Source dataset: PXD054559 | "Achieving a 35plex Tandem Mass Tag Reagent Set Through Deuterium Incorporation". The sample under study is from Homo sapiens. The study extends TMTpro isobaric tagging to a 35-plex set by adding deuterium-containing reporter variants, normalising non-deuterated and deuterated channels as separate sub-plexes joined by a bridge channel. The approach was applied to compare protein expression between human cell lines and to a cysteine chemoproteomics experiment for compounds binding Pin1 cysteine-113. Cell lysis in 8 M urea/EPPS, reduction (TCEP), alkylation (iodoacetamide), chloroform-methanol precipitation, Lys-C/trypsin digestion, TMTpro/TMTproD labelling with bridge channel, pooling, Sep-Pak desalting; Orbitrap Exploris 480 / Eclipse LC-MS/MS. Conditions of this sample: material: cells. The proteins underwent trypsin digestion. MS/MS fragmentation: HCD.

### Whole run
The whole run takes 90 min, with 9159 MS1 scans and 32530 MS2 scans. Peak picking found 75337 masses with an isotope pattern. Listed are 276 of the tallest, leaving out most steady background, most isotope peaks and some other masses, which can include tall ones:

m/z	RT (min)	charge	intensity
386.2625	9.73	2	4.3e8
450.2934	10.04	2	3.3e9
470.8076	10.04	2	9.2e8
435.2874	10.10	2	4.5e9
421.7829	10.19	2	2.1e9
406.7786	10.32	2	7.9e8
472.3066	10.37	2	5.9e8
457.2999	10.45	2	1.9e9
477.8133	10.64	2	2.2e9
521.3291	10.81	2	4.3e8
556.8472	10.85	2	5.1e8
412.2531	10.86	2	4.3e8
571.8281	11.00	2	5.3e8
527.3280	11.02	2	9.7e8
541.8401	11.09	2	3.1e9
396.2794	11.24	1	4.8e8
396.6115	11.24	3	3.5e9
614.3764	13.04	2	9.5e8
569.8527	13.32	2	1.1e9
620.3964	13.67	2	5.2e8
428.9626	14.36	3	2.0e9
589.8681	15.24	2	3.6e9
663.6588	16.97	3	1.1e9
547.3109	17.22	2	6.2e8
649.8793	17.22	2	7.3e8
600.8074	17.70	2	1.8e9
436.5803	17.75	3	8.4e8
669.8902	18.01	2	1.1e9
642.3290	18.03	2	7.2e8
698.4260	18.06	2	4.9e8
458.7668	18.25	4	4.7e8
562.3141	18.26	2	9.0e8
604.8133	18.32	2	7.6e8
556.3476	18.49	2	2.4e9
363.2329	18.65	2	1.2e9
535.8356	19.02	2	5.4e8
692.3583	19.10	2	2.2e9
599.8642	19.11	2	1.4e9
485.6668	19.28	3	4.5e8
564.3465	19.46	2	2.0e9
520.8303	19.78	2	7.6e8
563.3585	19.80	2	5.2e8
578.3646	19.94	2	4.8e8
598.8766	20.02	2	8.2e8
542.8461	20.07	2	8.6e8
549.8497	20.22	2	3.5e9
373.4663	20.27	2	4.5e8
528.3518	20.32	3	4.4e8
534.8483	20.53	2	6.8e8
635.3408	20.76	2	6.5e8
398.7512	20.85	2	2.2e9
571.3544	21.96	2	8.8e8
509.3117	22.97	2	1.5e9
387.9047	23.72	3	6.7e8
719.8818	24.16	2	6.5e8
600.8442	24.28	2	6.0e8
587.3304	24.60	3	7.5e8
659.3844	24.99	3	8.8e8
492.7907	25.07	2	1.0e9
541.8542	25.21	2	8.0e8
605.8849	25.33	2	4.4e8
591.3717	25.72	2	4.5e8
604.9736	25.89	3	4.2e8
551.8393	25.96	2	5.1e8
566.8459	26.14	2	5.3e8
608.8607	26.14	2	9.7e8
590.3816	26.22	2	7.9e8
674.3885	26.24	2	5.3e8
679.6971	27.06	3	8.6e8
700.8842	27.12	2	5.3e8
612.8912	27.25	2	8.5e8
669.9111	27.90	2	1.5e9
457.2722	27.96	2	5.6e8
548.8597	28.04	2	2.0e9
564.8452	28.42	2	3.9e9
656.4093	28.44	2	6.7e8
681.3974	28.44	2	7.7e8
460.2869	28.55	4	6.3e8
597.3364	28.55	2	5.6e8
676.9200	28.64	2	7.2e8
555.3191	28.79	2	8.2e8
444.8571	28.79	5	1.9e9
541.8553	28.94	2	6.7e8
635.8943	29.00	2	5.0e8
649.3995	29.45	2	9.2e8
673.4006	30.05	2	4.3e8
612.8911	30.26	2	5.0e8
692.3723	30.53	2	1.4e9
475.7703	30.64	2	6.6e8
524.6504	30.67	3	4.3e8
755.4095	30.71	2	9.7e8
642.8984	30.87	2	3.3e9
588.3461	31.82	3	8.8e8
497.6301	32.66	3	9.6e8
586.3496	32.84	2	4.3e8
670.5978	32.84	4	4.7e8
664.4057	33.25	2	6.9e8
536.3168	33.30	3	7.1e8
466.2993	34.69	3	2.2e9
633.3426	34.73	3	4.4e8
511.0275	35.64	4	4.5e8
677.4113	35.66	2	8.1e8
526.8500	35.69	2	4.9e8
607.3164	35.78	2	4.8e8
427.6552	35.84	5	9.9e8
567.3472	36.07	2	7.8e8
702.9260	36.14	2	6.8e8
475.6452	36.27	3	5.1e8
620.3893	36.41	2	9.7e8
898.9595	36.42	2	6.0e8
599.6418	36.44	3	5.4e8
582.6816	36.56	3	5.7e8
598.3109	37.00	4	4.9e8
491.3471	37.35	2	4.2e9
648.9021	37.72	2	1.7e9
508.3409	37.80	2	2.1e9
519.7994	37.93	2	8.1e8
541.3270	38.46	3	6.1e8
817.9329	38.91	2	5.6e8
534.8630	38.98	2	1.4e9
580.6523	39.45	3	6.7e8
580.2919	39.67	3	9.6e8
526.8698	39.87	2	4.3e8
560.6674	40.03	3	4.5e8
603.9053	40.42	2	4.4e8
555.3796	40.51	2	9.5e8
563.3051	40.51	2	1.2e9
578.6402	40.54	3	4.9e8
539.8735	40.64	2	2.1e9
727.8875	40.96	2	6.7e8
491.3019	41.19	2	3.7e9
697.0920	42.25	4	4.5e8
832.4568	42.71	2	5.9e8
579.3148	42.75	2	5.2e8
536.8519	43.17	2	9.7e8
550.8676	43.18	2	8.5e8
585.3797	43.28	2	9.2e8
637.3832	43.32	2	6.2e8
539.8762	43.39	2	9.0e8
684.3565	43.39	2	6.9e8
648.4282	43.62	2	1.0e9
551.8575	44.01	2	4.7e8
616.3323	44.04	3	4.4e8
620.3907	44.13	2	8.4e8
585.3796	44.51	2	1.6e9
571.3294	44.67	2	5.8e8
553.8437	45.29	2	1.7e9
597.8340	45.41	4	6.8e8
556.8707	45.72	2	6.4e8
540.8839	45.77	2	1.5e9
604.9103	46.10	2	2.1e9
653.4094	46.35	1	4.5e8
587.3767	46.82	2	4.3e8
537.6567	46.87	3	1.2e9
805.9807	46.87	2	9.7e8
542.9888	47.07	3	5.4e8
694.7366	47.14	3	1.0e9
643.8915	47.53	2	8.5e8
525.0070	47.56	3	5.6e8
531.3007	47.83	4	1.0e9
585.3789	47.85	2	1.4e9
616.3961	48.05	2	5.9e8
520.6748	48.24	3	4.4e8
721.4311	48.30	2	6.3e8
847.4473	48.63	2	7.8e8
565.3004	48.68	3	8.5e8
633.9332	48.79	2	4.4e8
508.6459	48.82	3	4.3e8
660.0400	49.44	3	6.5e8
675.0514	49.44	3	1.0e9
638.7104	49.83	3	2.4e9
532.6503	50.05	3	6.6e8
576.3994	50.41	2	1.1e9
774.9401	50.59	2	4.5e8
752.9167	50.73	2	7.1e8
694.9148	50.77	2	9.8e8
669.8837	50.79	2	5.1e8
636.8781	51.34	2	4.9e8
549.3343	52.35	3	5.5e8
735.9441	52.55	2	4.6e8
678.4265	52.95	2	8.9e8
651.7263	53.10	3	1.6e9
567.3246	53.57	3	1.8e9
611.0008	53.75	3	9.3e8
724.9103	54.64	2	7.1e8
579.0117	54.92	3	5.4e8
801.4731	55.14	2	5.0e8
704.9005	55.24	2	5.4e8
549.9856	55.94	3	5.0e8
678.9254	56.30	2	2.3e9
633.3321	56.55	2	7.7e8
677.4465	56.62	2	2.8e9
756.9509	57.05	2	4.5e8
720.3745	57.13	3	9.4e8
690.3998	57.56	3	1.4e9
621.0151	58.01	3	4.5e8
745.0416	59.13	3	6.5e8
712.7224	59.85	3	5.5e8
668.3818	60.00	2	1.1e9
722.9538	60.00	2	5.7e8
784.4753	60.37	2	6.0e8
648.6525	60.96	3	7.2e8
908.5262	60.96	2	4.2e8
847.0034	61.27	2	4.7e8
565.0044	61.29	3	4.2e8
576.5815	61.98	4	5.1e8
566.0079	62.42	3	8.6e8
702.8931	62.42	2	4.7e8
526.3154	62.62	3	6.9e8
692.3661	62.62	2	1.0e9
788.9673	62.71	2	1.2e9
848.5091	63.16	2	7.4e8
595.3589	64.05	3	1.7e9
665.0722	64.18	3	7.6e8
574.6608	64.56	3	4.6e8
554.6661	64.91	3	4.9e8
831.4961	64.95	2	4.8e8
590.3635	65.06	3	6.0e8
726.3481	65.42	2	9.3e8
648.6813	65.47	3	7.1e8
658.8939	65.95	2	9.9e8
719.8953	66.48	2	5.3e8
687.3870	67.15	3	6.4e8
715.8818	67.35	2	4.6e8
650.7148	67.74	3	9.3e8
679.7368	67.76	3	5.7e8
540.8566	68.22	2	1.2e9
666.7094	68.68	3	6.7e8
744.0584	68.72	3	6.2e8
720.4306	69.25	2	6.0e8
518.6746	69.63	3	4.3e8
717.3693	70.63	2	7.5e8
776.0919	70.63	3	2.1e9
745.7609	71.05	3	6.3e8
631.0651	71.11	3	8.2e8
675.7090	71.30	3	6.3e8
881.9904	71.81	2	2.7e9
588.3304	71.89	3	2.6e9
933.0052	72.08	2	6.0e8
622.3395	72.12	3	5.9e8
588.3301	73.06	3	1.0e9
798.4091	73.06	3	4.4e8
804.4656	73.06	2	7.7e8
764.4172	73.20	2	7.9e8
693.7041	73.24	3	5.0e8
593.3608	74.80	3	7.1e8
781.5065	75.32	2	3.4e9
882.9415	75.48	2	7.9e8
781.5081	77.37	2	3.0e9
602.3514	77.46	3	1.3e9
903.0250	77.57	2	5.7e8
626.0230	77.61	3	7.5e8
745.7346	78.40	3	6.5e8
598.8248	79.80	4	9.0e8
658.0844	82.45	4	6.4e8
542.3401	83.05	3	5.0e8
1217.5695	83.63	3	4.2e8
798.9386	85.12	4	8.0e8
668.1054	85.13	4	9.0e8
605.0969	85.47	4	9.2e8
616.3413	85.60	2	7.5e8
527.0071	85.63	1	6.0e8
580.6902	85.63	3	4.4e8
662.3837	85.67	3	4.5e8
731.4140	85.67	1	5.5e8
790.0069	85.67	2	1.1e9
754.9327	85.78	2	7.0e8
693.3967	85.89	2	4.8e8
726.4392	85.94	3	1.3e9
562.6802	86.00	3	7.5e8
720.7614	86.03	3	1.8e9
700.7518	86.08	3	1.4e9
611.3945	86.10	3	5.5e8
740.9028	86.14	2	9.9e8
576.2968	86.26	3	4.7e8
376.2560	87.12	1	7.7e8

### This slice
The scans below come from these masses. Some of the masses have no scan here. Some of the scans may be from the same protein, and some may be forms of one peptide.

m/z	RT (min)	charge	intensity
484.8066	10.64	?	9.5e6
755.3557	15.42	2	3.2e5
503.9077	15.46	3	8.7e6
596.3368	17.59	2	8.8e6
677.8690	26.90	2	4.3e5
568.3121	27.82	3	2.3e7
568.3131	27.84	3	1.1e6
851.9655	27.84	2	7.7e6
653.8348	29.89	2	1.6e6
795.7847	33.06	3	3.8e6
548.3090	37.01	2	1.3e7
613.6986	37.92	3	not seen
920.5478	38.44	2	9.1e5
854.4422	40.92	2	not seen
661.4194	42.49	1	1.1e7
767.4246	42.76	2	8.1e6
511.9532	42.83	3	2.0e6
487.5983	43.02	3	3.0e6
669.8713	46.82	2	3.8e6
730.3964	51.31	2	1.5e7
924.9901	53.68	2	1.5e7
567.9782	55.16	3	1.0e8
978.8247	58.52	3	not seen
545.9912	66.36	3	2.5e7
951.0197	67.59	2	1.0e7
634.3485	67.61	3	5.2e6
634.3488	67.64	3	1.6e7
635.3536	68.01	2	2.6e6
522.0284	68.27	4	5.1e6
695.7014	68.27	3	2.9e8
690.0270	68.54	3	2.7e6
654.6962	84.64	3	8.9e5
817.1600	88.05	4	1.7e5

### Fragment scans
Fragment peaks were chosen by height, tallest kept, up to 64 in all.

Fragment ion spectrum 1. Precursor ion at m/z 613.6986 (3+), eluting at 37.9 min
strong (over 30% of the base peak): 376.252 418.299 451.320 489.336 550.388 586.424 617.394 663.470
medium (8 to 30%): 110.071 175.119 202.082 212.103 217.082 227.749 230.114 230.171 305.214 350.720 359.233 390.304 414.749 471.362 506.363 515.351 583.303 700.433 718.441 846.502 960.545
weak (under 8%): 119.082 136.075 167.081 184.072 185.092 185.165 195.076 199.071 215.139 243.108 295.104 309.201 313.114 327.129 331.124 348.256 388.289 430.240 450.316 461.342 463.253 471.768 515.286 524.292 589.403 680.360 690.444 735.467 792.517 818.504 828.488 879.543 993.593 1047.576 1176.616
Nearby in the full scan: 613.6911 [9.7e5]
Annotation: 451.32 y1 | 550.39 y2 | 663.47 y3 | 792.52 y4 | 879.54 y5 | 993.59 y6 | 376.25 b1 | 489.34 b2 | 617.39 b3 | 718.44 b4 | 846.50 b5 | 960.55 b6 | 1047.58 b7 | 1176.62 b8 | 700.43 b4-H2O | 828.49 b5-H2O | 348.26 a1 | 461.34 a2 | 589.40 a3 | 690.44 a4 | 818.50 a5 | 184.07 NS-H2O internal | 199.07 SE-H2O internal | 202.08 NS internal | 212.10 QT-H2O internal | 217.08 SE internal | 230.11 QT internal | 243.11 QN internal | 313.11 NSE-H2O internal | 331.12 NSE internal | 305.21 cleaved tag
Rank 1: [+304.2071]-ALQTQNSEIVK[+304.2071]
Reliability: 99%
From: Metal-response element-binding transcription factor 2 (MTF2, Q9Y483)

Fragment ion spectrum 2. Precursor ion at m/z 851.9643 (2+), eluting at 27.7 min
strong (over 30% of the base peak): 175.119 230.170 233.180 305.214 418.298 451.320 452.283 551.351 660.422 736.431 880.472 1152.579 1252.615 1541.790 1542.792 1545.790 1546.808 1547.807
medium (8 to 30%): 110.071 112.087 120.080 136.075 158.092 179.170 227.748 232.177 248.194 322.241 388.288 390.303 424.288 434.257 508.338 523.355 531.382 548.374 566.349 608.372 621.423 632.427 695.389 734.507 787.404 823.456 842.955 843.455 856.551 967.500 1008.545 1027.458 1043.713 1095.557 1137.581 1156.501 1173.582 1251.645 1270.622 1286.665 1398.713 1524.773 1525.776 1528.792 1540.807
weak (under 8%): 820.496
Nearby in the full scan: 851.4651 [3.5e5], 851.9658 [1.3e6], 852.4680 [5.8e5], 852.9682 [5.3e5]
Annotation: 451.32 y1 | 566.35 y2 | 695.39 y3 | 967.50 y6 | 1095.56 y7 | 1152.58 y8 | 1251.65 y9 | 452.28 b1 | 551.35 b2 | 608.37 b3 | 736.43 b4 | 823.46 b5 | 880.47 b6 | 1008.55 b7 | 1137.58 b8 | 1252.62 b9 | 424.29 a1 | 523.36 a2 | 842.96 precursor-H2O(2+) | 843.46 precursor-NH3(2+) | 120.08 immonium F | 305.21 cleaved tag
Rank 1: [+304.2071]-FVGQSGQEDK[+304.2071]
Reliability: 99%
From: ATP-dependent RNA helicase DDX54 (DDX54, Q8TDD1)

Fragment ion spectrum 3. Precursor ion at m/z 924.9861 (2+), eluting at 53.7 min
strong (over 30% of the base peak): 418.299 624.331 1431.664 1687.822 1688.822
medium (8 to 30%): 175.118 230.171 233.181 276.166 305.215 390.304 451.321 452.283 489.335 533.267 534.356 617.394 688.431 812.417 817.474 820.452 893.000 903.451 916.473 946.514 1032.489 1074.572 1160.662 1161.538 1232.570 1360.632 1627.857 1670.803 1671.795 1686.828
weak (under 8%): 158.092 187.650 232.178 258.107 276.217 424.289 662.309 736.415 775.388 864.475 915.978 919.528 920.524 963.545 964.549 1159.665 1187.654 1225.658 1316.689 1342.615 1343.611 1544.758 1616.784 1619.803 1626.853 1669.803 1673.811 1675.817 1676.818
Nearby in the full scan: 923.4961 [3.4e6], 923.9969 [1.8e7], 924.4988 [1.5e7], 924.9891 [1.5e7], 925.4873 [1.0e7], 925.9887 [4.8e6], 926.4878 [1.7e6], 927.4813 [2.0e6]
Annotation: 175.12 y1 | 276.17 y2 | 533.27 y4 | 662.31 y5 | 775.39 y6 | 903.45 y7 | 1032.49 y8 | 1161.54 y9 | 1232.57 y10 | 1360.63 y11 | 1431.66 y12 | 418.30 b1 | 489.34 b2 | 617.39 b3 | 688.43 b4 | 817.47 b5 | 946.51 b6 | 1074.57 b7 | 1187.65 b8 | 1316.69 b9 | 158.09 y1-NH3 | 1342.62 y11-H2O | 1343.61 y11-NH3 | 390.30 a1 | 1159.67 a8 | 915.98 precursor-H2O(2+) | 916.47 precursor-NH3(2+) | 258.11 EQ internal | 305.22 cleaved tag
Rank 1: [+304.2071]-LAQAEEQLEQETR
Reliability: 99%
From: Myosin-14 (MYH14, Q7Z406)

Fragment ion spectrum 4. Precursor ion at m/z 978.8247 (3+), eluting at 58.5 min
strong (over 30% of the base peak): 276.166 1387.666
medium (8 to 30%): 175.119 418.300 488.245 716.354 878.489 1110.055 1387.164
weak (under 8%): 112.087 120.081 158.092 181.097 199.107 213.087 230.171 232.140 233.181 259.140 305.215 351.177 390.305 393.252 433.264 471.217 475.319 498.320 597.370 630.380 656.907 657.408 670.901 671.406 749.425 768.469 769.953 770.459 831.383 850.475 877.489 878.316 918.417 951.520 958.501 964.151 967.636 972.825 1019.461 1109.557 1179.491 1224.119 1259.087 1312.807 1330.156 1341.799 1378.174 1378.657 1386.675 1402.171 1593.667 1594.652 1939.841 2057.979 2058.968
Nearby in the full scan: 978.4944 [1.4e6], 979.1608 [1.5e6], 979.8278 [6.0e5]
Annotation: -
Rank 1: no confident match

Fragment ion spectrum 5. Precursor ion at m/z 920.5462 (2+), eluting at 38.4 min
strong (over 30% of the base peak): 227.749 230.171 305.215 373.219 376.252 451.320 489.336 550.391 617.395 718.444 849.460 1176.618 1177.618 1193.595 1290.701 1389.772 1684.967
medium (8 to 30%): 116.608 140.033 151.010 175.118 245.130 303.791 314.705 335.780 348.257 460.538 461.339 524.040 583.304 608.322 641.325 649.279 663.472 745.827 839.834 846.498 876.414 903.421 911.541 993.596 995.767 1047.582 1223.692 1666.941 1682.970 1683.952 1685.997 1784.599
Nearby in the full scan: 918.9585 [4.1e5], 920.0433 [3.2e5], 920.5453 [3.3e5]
Annotation: 451.32 y1 | 550.39 y2 | 663.47 y3 | 993.60 y6 | 376.25 b1 | 489.34 b2 | 617.40 b3 | 718.44 b4 | 846.50 b5 | 1047.58 b7 | 1176.62 b8 | 348.26 a1 | 461.34 a2 | 911.54 precursor-NH3(2+) | 305.22 cleaved tag | 1177.62 b8 M+1
Rank 1: [+304.2071]-ALQTQNSEIVK[+304.2071] picked at isotope +1
Reliability: 99%
From: Metal-response element-binding transcription factor 2 (MTF2, Q9Y483)

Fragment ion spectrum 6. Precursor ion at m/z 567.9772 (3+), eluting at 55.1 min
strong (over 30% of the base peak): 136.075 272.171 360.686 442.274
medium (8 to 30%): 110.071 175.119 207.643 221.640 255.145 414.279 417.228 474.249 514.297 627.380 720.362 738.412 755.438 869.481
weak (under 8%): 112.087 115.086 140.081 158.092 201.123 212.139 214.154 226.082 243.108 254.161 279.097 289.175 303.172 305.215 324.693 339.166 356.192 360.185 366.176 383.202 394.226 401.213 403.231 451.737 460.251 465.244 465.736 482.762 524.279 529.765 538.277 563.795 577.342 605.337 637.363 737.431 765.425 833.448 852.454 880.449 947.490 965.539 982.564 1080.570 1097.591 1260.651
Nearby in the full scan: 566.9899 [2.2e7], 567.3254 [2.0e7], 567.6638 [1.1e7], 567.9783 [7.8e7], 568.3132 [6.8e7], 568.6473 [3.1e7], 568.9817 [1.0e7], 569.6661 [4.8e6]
Annotation: 175.12 y1 | 272.17 y2 | 401.21 y3 | 514.30 y4 | 627.38 y5 | 755.44 y6 | 869.48 y7 | 982.56 y8 | 1097.59 y9 | 1260.65 y10 | 442.27 b1 | 221.64 b1(2+) | 605.34 b2 | 303.17 b2(2+) | 720.36 b3 | 360.69 b3(2+) | 833.45 b4 | 417.23 b4(2+) | 947.49 b5 | 474.25 b5(2+) | 538.28 b6(2+) | 158.09 y1-NH3 | 254.16 y2-H2O | 255.15 y2-NH3 | 383.20 y3-H2O | 737.43 y6-H2O | 738.41 y6-NH3 | 852.45 y7-NH3 | 965.54 y8-NH3 | 1080.57 y9-NH3 | 465.24 b5-H2O(2+) | 465.74 b5-NH3(2+) | 529.77 b6-NH3(2+) | 414.28 a1 | 577.34 a2 | 243.11 NQ internal | 279.10 YD internal | 356.19 LNQ internal | 110.07 immonium H | 112.09 immonium R-NH3 | 136.08 immonium Y | 305.22 cleaved tag
Rank 1: [+304.2071]-HYDLNQLLEPR
Reliability: 99%
From: Nuclear pore complex protein Nup98-Nup96 (NUP98, P52948)

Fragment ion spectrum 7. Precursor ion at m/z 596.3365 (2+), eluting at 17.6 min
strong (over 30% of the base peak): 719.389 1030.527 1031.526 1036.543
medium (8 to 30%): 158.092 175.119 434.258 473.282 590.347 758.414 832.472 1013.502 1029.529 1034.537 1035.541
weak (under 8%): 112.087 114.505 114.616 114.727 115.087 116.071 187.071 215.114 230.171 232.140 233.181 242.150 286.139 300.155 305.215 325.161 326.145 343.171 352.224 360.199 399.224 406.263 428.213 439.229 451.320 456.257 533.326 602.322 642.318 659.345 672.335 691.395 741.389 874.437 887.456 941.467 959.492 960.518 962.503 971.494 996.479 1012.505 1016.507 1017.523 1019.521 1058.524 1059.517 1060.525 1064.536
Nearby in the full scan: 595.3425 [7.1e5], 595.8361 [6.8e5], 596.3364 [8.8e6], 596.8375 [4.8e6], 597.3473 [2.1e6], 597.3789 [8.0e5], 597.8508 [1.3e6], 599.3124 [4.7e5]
Annotation: 175.12 y1 | 232.14 y2 | 360.20 y3 | 473.28 y4 | 602.32 y5 | 659.35 y6 | 758.41 y7 | 434.26 b1 | 533.33 b2 | 590.35 b3 | 719.39 b4 | 832.47 b5 | 158.09 y1-NH3 | 215.11 y2-NH3 | 343.17 y3-NH3 | 456.26 y4-NH3 | 642.32 y6-NH3 | 741.39 y7-NH3 | 406.26 a1 | 691.40 a4 | 286.14 VGE internal | 300.16 GEL internal | 399.22 VGEL internal | 428.21 GELQ internal | 112.09 immonium R-NH3 | 305.22 cleaved tag
Rank 1: [+304.2071]-EVGELQGR
Reliability: 99%
From: Myosin-14 (MYH14, Q7Z406)

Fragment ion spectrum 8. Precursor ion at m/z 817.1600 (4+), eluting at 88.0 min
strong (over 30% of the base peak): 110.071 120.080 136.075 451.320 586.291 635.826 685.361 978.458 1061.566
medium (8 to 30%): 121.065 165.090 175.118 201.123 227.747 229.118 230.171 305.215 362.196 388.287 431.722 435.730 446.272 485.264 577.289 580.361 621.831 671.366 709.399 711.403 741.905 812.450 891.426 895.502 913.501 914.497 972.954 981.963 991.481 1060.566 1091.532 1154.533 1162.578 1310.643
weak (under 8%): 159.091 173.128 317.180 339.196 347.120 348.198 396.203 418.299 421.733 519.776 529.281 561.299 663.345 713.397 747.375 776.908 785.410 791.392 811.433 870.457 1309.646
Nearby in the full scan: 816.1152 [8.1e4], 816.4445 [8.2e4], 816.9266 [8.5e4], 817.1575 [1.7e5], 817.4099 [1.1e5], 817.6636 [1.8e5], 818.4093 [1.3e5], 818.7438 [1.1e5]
Annotation: 175.12 y1 | 446.27 y4 | 561.30 y5 | 747.38 y6 | 891.43 y8 | 978.46 y9 | 1091.53 y10 | 1162.58 y11 | 1309.65 y12 | 362.20 b4(2+) | 870.46 b5 | 435.73 b5(2+) | 485.26 b6(2+) | 586.29 b8(2+) | 635.83 b9(2+) | 685.36 b10(2+) | 741.91 b11(2+) | 785.41 b12(2+) | 519.78 b7-H2O(2+) | 577.29 b8-H2O(2+) | 173.13 IS-CO internal | 201.12 IS internal | 347.12 SSDG internal | 110.07 immonium H | 120.08 immonium F | 159.09 immonium W | 305.22 cleaved tag | 1310.64 y12 M+1
Rank 1: [+304.2071]-GHSHFVSDVVISSDGQFALSGSWDGTLR
Reliability: 99%
From: Small ribosomal subunit protein RACK1 (RACK1, P63244)

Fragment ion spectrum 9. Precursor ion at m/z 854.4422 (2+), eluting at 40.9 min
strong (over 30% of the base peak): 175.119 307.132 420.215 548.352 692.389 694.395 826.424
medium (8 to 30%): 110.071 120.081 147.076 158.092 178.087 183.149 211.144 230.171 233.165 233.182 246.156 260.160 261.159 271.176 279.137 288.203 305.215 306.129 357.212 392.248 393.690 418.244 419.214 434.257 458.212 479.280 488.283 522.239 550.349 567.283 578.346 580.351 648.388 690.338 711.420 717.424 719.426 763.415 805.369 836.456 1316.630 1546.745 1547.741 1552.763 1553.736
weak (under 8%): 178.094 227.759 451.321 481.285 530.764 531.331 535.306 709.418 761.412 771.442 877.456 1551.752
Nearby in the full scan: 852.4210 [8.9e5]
Annotation: 175.12 y1 | 246.16 y2 | 488.28 y4 | 690.34 y6 | 805.37 y7 | 1316.63 y12 | 392.25 b1 | 158.09 y1-NH3 | 305.22 cleaved tag
Rank 1: [+304.2071]-SPVSLDDSDIEAR
Reliability: 99%
From: Centrosomal protein of 112 kDa (CEP112, Q8N8E3)

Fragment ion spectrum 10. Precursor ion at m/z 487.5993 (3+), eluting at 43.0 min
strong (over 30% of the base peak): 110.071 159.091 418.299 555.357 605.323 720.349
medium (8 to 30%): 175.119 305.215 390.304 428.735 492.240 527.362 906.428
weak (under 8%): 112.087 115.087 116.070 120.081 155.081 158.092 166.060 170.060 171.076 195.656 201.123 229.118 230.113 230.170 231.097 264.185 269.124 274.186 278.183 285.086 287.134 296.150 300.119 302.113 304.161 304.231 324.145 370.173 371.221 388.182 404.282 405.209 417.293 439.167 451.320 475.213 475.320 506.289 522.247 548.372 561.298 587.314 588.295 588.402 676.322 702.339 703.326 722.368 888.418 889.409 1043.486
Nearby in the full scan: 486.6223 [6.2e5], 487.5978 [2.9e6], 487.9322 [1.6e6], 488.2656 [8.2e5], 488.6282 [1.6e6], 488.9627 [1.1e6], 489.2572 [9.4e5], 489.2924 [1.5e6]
Annotation: 175.12 y1 | 304.16 y2 | 405.21 y3 | 492.24 y4 | 605.32 y5 | 720.35 y6 | 906.43 y7 | 1043.49 y8 | 522.25 y8(2+) | 418.30 b1 | 555.36 b2 | 278.18 b2(2+) | 371.22 b3(2+) | 428.74 b4(2+) | 158.09 y1-NH3 | 287.13 y2-NH3 | 388.18 y3-NH3 | 475.21 y4-NH3 | 587.31 y5-H2O | 588.30 y5-NH3 | 702.34 y6-H2O | 703.33 y6-NH3 | 888.42 y7-H2O | 889.41 y7-NH3 | 390.30 a1 | 527.36 a2 | 201.12 LS internal | 229.12 DL internal | 231.10 TE internal | 296.15 HW-CO internal | 302.11 WD internal | 324.15 HW internal | 110.07 immonium H | 112.09 immonium R-NH3 | 159.09 immonium W | 305.22 cleaved tag
Rank 1: [+304.2071]-IHWDLSTER
Reliability: 99%
From: AarF domain-containing protein kinase 1 (ADCK1, Q86TW2)

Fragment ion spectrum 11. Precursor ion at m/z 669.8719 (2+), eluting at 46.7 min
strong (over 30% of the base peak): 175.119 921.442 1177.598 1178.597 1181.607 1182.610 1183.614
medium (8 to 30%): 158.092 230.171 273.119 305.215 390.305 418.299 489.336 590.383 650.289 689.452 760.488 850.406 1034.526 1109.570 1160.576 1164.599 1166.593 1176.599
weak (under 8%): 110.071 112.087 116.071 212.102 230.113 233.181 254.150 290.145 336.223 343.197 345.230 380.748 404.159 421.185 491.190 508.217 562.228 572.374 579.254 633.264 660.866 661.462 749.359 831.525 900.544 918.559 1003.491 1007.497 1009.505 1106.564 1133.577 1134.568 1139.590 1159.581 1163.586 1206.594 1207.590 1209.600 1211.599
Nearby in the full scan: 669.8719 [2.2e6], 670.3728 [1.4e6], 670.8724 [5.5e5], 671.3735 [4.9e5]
Annotation: 175.12 y1 | 290.15 y2 | 421.19 y3 | 508.22 y4 | 579.25 y5 | 650.29 y6 | 749.36 y7 | 850.41 y8 | 921.44 y9 | 418.30 b1 | 489.34 b2 | 590.38 b3 | 689.45 b4 | 760.49 b5 | 831.53 b6 | 918.56 b7 | 158.09 y1-NH3 | 273.12 y2-NH3 | 404.16 y3-NH3 | 491.19 y4-NH3 | 562.23 y5-NH3 | 633.26 y6-NH3 | 572.37 b3-H2O | 900.54 b7-H2O | 390.31 a1 | 660.87 precursor-H2O(2+) | 212.10 AAS-H2O internal | 230.11 AAS internal | 343.20 ATVA internal | 112.09 immonium R-NH3 | 305.22 cleaved tag
Rank 1: [+304.2071]-LATVAASMDR
Reliability: 99%
From: Enhancer of polycomb homolog 2 (EPC2, Q52LR7)

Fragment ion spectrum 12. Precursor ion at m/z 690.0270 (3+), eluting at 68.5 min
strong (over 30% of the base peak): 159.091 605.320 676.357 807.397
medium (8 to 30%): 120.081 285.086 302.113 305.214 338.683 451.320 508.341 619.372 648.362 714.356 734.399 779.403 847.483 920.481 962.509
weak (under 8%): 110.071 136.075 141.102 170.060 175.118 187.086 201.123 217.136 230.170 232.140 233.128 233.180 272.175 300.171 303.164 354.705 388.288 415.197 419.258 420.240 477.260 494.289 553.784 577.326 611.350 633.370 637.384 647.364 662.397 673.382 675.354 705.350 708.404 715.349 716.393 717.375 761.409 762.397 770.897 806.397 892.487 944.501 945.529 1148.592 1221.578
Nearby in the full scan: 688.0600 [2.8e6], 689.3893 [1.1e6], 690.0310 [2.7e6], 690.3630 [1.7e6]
Annotation: 451.32 y1 | 508.34 y2 | 637.38 y3 | 734.40 y4 | 847.48 y5 | 962.51 y6 | 1148.59 y7 | 420.24 b1 | 477.26 b2 | 605.32 b3 | 676.36 b4 | 807.40 b5 | 920.48 b6 | 1221.58 b8 | 619.37 y3-H2O | 716.39 y4-H2O | 717.38 y4-NH3 | 944.50 y6-H2O | 577.33 a3 | 648.36 a4 | 779.40 a5 | 892.49 a6 | 272.18 LW-CO internal | 300.17 LW internal | 302.11 WD internal | 415.20 LWD internal | 159.09 immonium W | 305.21 cleaved tag
Rank 1: [+304.2071]-DGQAMLWDLN[-17.0265]EGK[+304.2071]
Reliability: 75%
From: Small ribosomal subunit protein RACK1 (RACK1, P63244), if the peptide is right

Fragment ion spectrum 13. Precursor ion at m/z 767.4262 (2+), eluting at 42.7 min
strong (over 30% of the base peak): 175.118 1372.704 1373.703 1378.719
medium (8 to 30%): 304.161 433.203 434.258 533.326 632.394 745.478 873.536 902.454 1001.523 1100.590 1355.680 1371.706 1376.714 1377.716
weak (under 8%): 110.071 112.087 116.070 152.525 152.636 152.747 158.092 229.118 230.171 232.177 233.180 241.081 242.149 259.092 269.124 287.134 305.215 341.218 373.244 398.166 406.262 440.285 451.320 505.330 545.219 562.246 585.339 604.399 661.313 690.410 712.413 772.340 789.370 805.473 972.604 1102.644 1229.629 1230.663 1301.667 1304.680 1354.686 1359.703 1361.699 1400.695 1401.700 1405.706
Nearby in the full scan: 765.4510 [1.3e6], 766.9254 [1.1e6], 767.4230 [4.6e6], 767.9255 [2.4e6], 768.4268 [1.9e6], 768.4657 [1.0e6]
Annotation: 175.12 y1 | 304.16 y2 | 433.20 y3 | 562.25 y4 | 661.31 y5 | 789.37 y6 | 902.45 y7 | 1001.52 y8 | 1100.59 y9 | 434.26 b1 | 533.33 b2 | 632.39 b3 | 745.48 b4 | 873.54 b5 | 972.60 b6 | 158.09 y1-NH3 | 287.13 y2-NH3 | 545.22 y4-NH3 | 772.34 y6-NH3 | 406.26 a1 | 505.33 a2 | 604.40 a3 | 341.22 VLQ internal | 440.29 VVLQ internal | 112.09 immonium R-NH3 | 305.22 cleaved tag
Rank 1: [+304.2071]-EVVLQVEEER
Reliability: 99%
From: Myosin-14 (MYH14, Q7Z406)

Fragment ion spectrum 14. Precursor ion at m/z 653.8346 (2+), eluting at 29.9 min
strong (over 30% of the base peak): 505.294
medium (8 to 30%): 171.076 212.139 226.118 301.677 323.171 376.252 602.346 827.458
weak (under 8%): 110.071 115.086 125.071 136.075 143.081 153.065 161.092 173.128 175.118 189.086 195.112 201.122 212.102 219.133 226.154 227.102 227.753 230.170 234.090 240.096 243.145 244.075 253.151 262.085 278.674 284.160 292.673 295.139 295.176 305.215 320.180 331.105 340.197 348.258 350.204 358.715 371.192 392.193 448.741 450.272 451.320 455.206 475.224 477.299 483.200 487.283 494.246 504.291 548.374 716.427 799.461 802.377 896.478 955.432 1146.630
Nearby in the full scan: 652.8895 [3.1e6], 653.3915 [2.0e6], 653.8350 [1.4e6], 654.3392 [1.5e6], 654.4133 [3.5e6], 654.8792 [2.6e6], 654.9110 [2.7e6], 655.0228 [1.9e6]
Annotation: 219.13 y2 | 320.18 y3 | 802.38 y7 | 376.25 b1 | 505.29 b2 | 602.35 b3 | 827.46 b5 | 201.12 y2-H2O | 487.28 b2-H2O | 348.26 a1 | 477.30 a2 | 799.46 a5 | 161.09 TS-CO internal | 171.08 TS-H2O internal | 189.09 TS internal | 195.11 PP internal | 226.12 PQ internal | 227.10 EP internal | 234.09 C[+57.0215]T-CO internal | 244.08 C[+57.0215]T-H2O internal | 262.09 C[+57.0215]T internal | 323.17 PPQ internal | 483.20 PPQC[+57.0215] internal | 305.22 cleaved tag
Rank 1: [+304.2071]-AEPPQC[+57.0215]TSL
Reliability: 99%
From: Small ribosomal subunit protein RACK1 (RACK1, P63244)

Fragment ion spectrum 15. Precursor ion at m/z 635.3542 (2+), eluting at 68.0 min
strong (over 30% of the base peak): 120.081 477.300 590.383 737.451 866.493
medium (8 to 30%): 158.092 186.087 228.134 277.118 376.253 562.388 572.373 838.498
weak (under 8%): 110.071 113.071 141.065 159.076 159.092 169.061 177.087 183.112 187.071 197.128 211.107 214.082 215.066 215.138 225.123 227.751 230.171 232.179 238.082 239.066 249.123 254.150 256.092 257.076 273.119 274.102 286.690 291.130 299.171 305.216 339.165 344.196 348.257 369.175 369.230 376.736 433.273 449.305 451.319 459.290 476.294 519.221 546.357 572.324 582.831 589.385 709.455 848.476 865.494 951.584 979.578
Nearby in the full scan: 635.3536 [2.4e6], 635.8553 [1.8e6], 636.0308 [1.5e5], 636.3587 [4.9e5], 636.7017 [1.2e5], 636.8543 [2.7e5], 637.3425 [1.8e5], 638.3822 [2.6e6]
Annotation: 177.09 y2 | 291.13 y3 | 376.25 b1 | 477.30 b2 | 590.38 b3 | 737.45 b4 | 866.49 b5 | 979.58 b6 | 159.08 y2-H2O | 273.12 y3-H2O | 274.10 y3-NH3 | 459.29 b2-H2O | 572.37 b3-H2O | 848.48 b5-H2O | 348.26 a1 | 449.31 a2 | 562.39 a3 | 709.46 a4 | 838.50 a5 | 951.58 a6 | 158.09 NA-CO internal | 186.09 NA internal | 197.13 TI-H2O internal | 215.14 TI internal | 228.13 IN internal | 249.12 FE-CO internal | 277.12 FE internal | 299.17 INA internal | 120.08 immonium F | 305.22 cleaved tag
Rank 1: [+304.2071]-ATIFEINAS
Reliability: 99%
From: ATP-dependent RNA helicase DDX54 (DDX54, Q8TDD1)

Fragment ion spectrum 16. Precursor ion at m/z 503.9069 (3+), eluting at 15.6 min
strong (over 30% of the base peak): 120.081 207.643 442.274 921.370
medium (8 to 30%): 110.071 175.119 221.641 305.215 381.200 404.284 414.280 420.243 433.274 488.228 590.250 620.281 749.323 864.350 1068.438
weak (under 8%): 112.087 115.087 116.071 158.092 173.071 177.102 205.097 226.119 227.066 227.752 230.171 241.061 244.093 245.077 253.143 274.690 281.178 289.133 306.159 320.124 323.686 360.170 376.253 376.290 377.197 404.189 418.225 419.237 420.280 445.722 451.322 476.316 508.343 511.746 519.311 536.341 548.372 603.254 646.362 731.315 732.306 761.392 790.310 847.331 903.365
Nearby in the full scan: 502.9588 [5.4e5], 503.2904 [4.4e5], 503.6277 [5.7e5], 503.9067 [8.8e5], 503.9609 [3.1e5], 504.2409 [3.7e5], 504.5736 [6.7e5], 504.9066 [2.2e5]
Annotation: 175.12 y1 | 306.16 y2 | 377.20 y3 | 620.28 y5 | 749.32 y6 | 864.35 y7 | 921.37 y8 | 1068.44 y9 | 442.27 b1 | 221.64 b1(2+) | 646.36 b3 | 323.69 b3(2+) | 761.39 b4 | 381.20 b4(2+) | 445.72 b5(2+) | 158.09 y1-NH3 | 289.13 y2-NH3 | 360.17 y3-NH3 | 488.23 y4-NH3 | 603.25 y5-NH3 | 731.32 y6-H2O | 732.31 y6-NH3 | 847.33 y7-NH3 | 903.37 y8-H2O | 414.28 a1 | 177.10 FG-CO internal | 205.10 FG internal | 227.07 DE-H2O internal | 244.09 DQ internal | 245.08 DE internal | 320.12 FGD internal | 110.07 immonium H | 112.09 immonium R-NH3 | 120.08 immonium F | 305.22 cleaved tag
Rank 1: [+304.2071]-HFGDEDQAMR
Reliability: 99%
From: NACHT, LRR and PYD domains-containing protein 2 (NLRP2, Q9NX02) (or a close relative)

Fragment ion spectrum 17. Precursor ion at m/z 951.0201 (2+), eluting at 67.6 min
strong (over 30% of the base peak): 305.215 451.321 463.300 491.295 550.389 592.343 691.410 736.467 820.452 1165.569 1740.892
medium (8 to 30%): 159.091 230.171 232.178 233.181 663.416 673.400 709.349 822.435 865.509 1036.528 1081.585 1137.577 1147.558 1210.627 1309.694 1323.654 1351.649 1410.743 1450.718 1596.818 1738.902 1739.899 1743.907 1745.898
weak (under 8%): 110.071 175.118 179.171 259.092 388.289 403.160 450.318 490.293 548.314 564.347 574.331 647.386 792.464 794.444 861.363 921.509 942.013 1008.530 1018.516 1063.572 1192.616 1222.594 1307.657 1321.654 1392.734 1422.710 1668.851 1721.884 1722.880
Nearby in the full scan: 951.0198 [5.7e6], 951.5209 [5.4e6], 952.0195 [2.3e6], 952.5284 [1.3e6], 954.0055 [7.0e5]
Annotation: 451.32 y1 | 550.39 y2 | 736.47 y3 | 865.51 y4 | 1081.59 y6 | 1210.63 y7 | 1309.69 y8 | 1410.74 y9 | 491.30 b1 | 592.34 b2 | 691.41 b3 | 820.45 b4 | 1036.53 b6 | 1165.57 b7 | 1351.65 b8 | 1450.72 b9 | 1063.57 y6-H2O | 1192.62 y7-H2O | 1392.73 y9-H2O | 574.33 b2-H2O | 673.40 b3-H2O | 1018.52 b6-H2O | 1147.56 b7-H2O | 463.30 a1 | 564.35 a2 | 663.42 a3 | 1008.53 a6 | 1137.58 a7 | 1323.65 a8 | 942.01 precursor-H2O(2+) | 259.09 EE internal | 403.16 SEW internal | 159.09 immonium W | 305.22 cleaved tag
Rank 1: [+304.2071]-WTVEESEWVK[+304.2071]
Reliability: 99%
From: Telomeric repeat-binding factor 2 (TERF2, Q15554)

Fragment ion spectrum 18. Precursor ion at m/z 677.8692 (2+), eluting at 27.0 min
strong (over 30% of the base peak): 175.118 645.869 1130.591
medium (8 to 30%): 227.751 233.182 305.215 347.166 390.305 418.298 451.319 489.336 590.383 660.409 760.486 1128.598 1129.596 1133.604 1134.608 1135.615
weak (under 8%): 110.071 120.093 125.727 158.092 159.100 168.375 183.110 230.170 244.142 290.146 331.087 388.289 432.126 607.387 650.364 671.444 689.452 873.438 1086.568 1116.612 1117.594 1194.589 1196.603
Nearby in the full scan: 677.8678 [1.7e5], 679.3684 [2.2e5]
Against scan 11, the neutral mass is about 15.99 Da heavier. The peaks in common include scan 11's b1, b2, b3, b4, b5, y1 and y2.
Annotation: 175.12 y1 | 290.15 y2 | 418.30 b1 | 489.34 b2 | 590.38 b3 | 689.45 b4 | 760.49 b5 | 158.09 y1-NH3 | 873.44 y9-CH4SO | 671.44 b4-H2O | 390.31 a1 | 645.87 precursor-CH4SO(2+) | 305.22 cleaved tag
Rank 1: [+304.2071]-LATVAASM[+15.9949]DR
Reliability: 99%
From: Enhancer of polycomb homolog 2 (EPC2, Q52LR7)

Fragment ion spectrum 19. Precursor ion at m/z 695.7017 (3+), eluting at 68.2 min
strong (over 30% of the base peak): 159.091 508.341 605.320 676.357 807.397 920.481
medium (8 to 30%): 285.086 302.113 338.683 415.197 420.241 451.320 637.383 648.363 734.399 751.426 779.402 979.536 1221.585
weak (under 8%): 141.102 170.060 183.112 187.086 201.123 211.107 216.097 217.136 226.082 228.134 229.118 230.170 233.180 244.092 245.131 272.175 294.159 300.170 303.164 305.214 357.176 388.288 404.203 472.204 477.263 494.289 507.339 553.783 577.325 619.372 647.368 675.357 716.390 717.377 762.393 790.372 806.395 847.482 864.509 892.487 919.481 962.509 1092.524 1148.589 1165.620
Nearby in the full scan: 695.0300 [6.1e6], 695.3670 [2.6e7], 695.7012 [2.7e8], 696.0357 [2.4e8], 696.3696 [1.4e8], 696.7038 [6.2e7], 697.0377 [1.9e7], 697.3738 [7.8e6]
Annotation: 451.32 y1 | 508.34 y2 | 637.38 y3 | 751.43 y4 | 864.51 y5 | 979.54 y6 | 1165.62 y7 | 420.24 b1 | 477.26 b2 | 605.32 b3 | 676.36 b4 | 807.40 b5 | 920.48 b6 | 1221.59 b8 | 619.37 y3-H2O | 734.40 y4-NH3 | 847.48 y5-NH3 | 962.51 y6-NH3 | 1148.59 y7-NH3 | 790.37 b5-NH3 | 577.33 a3 | 648.36 a4 | 779.40 a5 | 892.49 a6 | 201.12 DL-CO internal | 216.10 NE-CO internal | 217.14 ML-CO internal | 226.08 NE-H2O internal | 228.13 LN internal | 229.12 DL internal | 244.09 NE internal | 245.13 ML internal | 272.18 LW-CO internal | 300.17 LW internal | 302.11 WD internal | 357.18 LNE internal | 415.20 LWD internal | 472.20 DLNE internal | 159.09 immonium W | 305.21 cleaved tag
Rank 1: [+304.2071]-DGQAMLWDLNEGK[+304.2071]
Reliability: 99%
From: Small ribosomal subunit protein RACK1 (RACK1, P63244)

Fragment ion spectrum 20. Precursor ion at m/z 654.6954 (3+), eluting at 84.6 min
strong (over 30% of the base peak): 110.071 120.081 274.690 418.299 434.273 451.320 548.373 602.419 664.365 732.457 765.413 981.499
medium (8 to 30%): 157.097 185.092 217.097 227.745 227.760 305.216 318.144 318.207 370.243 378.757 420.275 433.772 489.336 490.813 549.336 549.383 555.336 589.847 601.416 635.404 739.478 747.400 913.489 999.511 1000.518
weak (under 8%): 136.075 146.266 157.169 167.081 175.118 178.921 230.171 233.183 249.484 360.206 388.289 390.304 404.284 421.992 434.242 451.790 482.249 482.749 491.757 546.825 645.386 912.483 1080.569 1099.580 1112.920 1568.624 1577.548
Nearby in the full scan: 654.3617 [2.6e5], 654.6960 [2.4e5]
Annotation: 451.32 y1 | 548.37 y2 | 274.69 y2(2+) | 635.40 y3 | 318.21 y3(2+) | 732.46 y4 | 418.30 b1 | 1000.52 b6 | 1099.58 b7 | 390.30 a1 | 120.08 immonium F | 305.22 cleaved tag
Rank 1: [+304.2071]-IM[+15.9949]NSFSVMPSPK[+304.2071]
Reliability: 98%
From: Tubulin beta-1 chain (TUBB1, Q9H4B7)

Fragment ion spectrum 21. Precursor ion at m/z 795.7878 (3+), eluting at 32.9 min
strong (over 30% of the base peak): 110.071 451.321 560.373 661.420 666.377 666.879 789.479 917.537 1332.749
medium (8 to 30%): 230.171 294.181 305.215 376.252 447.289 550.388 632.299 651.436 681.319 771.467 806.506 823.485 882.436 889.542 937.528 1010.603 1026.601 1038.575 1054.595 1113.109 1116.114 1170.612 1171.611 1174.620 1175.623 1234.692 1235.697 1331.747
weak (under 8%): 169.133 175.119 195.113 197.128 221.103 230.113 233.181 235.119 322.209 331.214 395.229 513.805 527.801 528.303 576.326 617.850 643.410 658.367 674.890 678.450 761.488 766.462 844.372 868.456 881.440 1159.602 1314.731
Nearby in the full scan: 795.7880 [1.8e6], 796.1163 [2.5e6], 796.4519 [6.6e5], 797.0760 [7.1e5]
Annotation: 451.32 y1 | 550.39 y2 | 651.44 y3 | 766.46 y4 | 823.49 y5 | 937.53 y6 | 1038.58 y7 | 1234.69 y9 | 617.85 y9(2+) | 1331.75 y10 | 666.38 y10(2+) | 376.25 b1 | 447.29 b2 | 560.37 b3 | 661.42 b4 | 789.48 b5 | 917.54 b6 | 1054.60 b7 | 527.80 b7(2+) | 576.33 b8(2+) | 1314.73 y10-NH3 | 643.41 b4-H2O | 771.47 b5-H2O | 761.49 a5 | 889.54 a6 | 1026.60 a7 | 169.13 PV-CO internal | 195.11 PP internal | 197.13 PV internal | 230.11 TQ internal | 235.12 HP internal | 294.18 PPV internal | 395.23 PPVT internal | 110.07 immonium H | 305.22 cleaved tag | 528.30 b7(2+) M+1 | 666.88 y10(2+) M+1 | 1235.70 y9 M+1 | 1332.75 y10 M+1
Rank 1: [+304.2071]-AALTQQHPPVTNGDTVK[+304.2071]
Reliability: 99%
From: Cyclic AMP-dependent transcription factor ATF-2 (ATF2, P15336)

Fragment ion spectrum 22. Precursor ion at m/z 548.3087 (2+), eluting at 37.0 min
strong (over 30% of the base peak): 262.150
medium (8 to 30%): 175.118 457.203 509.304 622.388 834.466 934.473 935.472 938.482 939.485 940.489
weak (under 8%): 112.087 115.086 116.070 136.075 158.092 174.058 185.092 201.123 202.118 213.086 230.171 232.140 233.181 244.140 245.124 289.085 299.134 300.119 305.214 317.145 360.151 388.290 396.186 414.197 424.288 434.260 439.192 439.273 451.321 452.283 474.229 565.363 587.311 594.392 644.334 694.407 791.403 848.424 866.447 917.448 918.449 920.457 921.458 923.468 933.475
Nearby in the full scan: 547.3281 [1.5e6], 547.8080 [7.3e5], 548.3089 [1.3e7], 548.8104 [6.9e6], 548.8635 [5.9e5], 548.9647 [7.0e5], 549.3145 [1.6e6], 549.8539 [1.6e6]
Annotation: 175.12 y1 | 262.15 y2 | 474.23 y4 | 587.31 y5 | 644.33 y6 | 452.28 b1 | 509.30 b2 | 622.39 b3 | 834.47 b5 | 158.09 y1-NH3 | 244.14 y2-H2O | 245.12 y2-NH3 | 360.15 y3-NH3 | 457.20 y4-NH3 | 424.29 a1 | 594.39 a3 | 185.09 PD-CO internal | 213.09 PD internal | 300.12 PDS internal | 112.09 immonium R-NH3 | 305.21 cleaved tag
Rank 1: [+304.2071]-FGLPDSR
Reliability: 99%
From: Rab3 GTPase-activating protein non-catalytic subunit (RAB3GAP2, Q9H2M9)

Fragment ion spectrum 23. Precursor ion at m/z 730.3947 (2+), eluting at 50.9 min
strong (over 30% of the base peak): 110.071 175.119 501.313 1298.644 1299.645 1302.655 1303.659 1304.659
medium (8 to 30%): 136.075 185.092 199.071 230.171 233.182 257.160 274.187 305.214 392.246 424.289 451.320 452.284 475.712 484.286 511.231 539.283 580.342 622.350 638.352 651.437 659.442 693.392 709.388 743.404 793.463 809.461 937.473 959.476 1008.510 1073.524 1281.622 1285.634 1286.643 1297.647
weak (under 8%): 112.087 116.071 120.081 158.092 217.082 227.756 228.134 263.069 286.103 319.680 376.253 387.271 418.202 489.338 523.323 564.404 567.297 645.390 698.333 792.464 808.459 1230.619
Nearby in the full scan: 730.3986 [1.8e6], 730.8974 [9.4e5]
Annotation: 175.12 y1 | 274.19 y2 | 387.27 y3 | 501.31 y4 | 937.47 y8 | 1008.51 y9 | 452.28 b1 | 523.32 b2 | 580.34 b3 | 743.40 b4 | 959.48 b6 | 1073.52 b7 | 158.09 y1-NH3 | 257.16 y2-NH3 | 484.29 y4-NH3 | 424.29 a1 | 112.09 immonium R-NH3 | 120.08 immonium F | 136.08 immonium Y | 305.21 cleaved tag
Rank 1: [+304.2071]-FAGYTDNLVR
Reliability: 99%
From: Small ribosomal subunit protein RACK1 (RACK1, P63244)

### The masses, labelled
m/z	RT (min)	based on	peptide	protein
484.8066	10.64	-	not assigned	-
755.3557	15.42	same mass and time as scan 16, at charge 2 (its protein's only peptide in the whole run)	[+304.2071]-HFGDEDQAMR	NLRP2 (or a close relative) (rests on one peptide)
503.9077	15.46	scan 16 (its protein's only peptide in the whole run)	[+304.2071]-HFGDEDQAMR	NLRP2 (or a close relative) (rests on one peptide)
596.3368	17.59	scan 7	[+304.2071]-EVGELQGR	MYH14
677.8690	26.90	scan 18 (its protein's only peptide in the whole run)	[+304.2071]-LATVAASM[+15.9949]DR	EPC2 (rests on one peptide)
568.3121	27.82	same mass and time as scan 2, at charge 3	[+304.2071]-FVGQSGQEDK[+304.2071]	DDX54
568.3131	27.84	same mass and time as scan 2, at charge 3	[+304.2071]-FVGQSGQEDK[+304.2071]	DDX54
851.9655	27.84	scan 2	[+304.2071]-FVGQSGQEDK[+304.2071]	DDX54
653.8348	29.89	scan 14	[+304.2071]-AEPPQC[+57.0215]TSL	RACK1
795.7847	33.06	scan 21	[+304.2071]-AALTQQHPPVTNGDTVK[+304.2071]	ATF2
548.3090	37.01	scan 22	[+304.2071]-FGLPDSR	RAB3GAP2
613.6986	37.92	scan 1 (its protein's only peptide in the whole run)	[+304.2071]-ALQTQNSEIVK[+304.2071]	MTF2 (rests on one peptide)
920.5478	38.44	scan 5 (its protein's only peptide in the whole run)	[+304.2071]-ALQTQNSEIVK[+304.2071] picked at isotope +1	MTF2 (rests on one peptide)
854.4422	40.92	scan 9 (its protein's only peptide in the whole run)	[+304.2071]-SPVSLDDSDIEAR	CEP112 (rests on one peptide)
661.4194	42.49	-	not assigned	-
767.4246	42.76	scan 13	[+304.2071]-EVVLQVEEER	MYH14
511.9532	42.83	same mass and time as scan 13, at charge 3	[+304.2071]-EVVLQVEEER	MYH14
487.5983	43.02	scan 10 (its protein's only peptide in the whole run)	[+304.2071]-IHWDLSTER	ADCK1 (rests on one peptide)
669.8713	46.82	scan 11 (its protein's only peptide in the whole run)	[+304.2071]-LATVAASMDR	EPC2 (rests on one peptide)
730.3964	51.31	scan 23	[+304.2071]-FAGYTDNLVR	RACK1
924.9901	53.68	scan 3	[+304.2071]-LAQAEEQLEQETR	MYH14
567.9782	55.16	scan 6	[+304.2071]-HYDLNQLLEPR	NUP98
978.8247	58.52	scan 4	not assigned	-
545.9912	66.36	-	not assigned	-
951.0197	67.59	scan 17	[+304.2071]-WTVEESEWVK[+304.2071]	TERF2
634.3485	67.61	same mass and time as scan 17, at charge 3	[+304.2071]-WTVEESEWVK[+304.2071]	TERF2
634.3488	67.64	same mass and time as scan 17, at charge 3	[+304.2071]-WTVEESEWVK[+304.2071]	TERF2
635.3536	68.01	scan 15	[+304.2071]-ATIFEINAS	DDX54
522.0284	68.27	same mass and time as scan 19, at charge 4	[+304.2071]-DGQAMLWDLNEGK[+304.2071]	RACK1
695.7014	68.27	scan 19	[+304.2071]-DGQAMLWDLNEGK[+304.2071]	RACK1
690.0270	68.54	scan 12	[+304.2071]-DGQAMLWDLN[-17.0265]EGK[+304.2071] (uncertain)	RACK1, if the peptide is right
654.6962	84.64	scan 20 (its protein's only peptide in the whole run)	[+304.2071]-IM[+15.9949]NSFSVMPSPK[+304.2071]	TUBB1 (rests on one peptide)
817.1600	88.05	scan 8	[+304.2071]-GHSHFVSDVVISSDGQFALSGSWDGTLR	RACK1

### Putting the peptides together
- Scans 2 and 15: 2 peptides of ATP-dependent RNA helicase DDX54 (DDX54, Q8TDD1). These scans cover residues 573-581 and 739-748 of its 881 residues.
- Scans 3, 7 and 13: 3 peptides of Myosin-14 (MYH14, Q7Z406). These scans cover residues 891-898, 1840-1852 and 1870-1879 of its 1995 residues.
- Scans 8, 14, 19 and 23: 4 peptides of Small ribosomal subunit protein RACK1 (RACK1, P63244). These scans cover residues 61-88, 213-225, 281-289 and 299-308 of its 317 residues. Scan 12 may belong here too.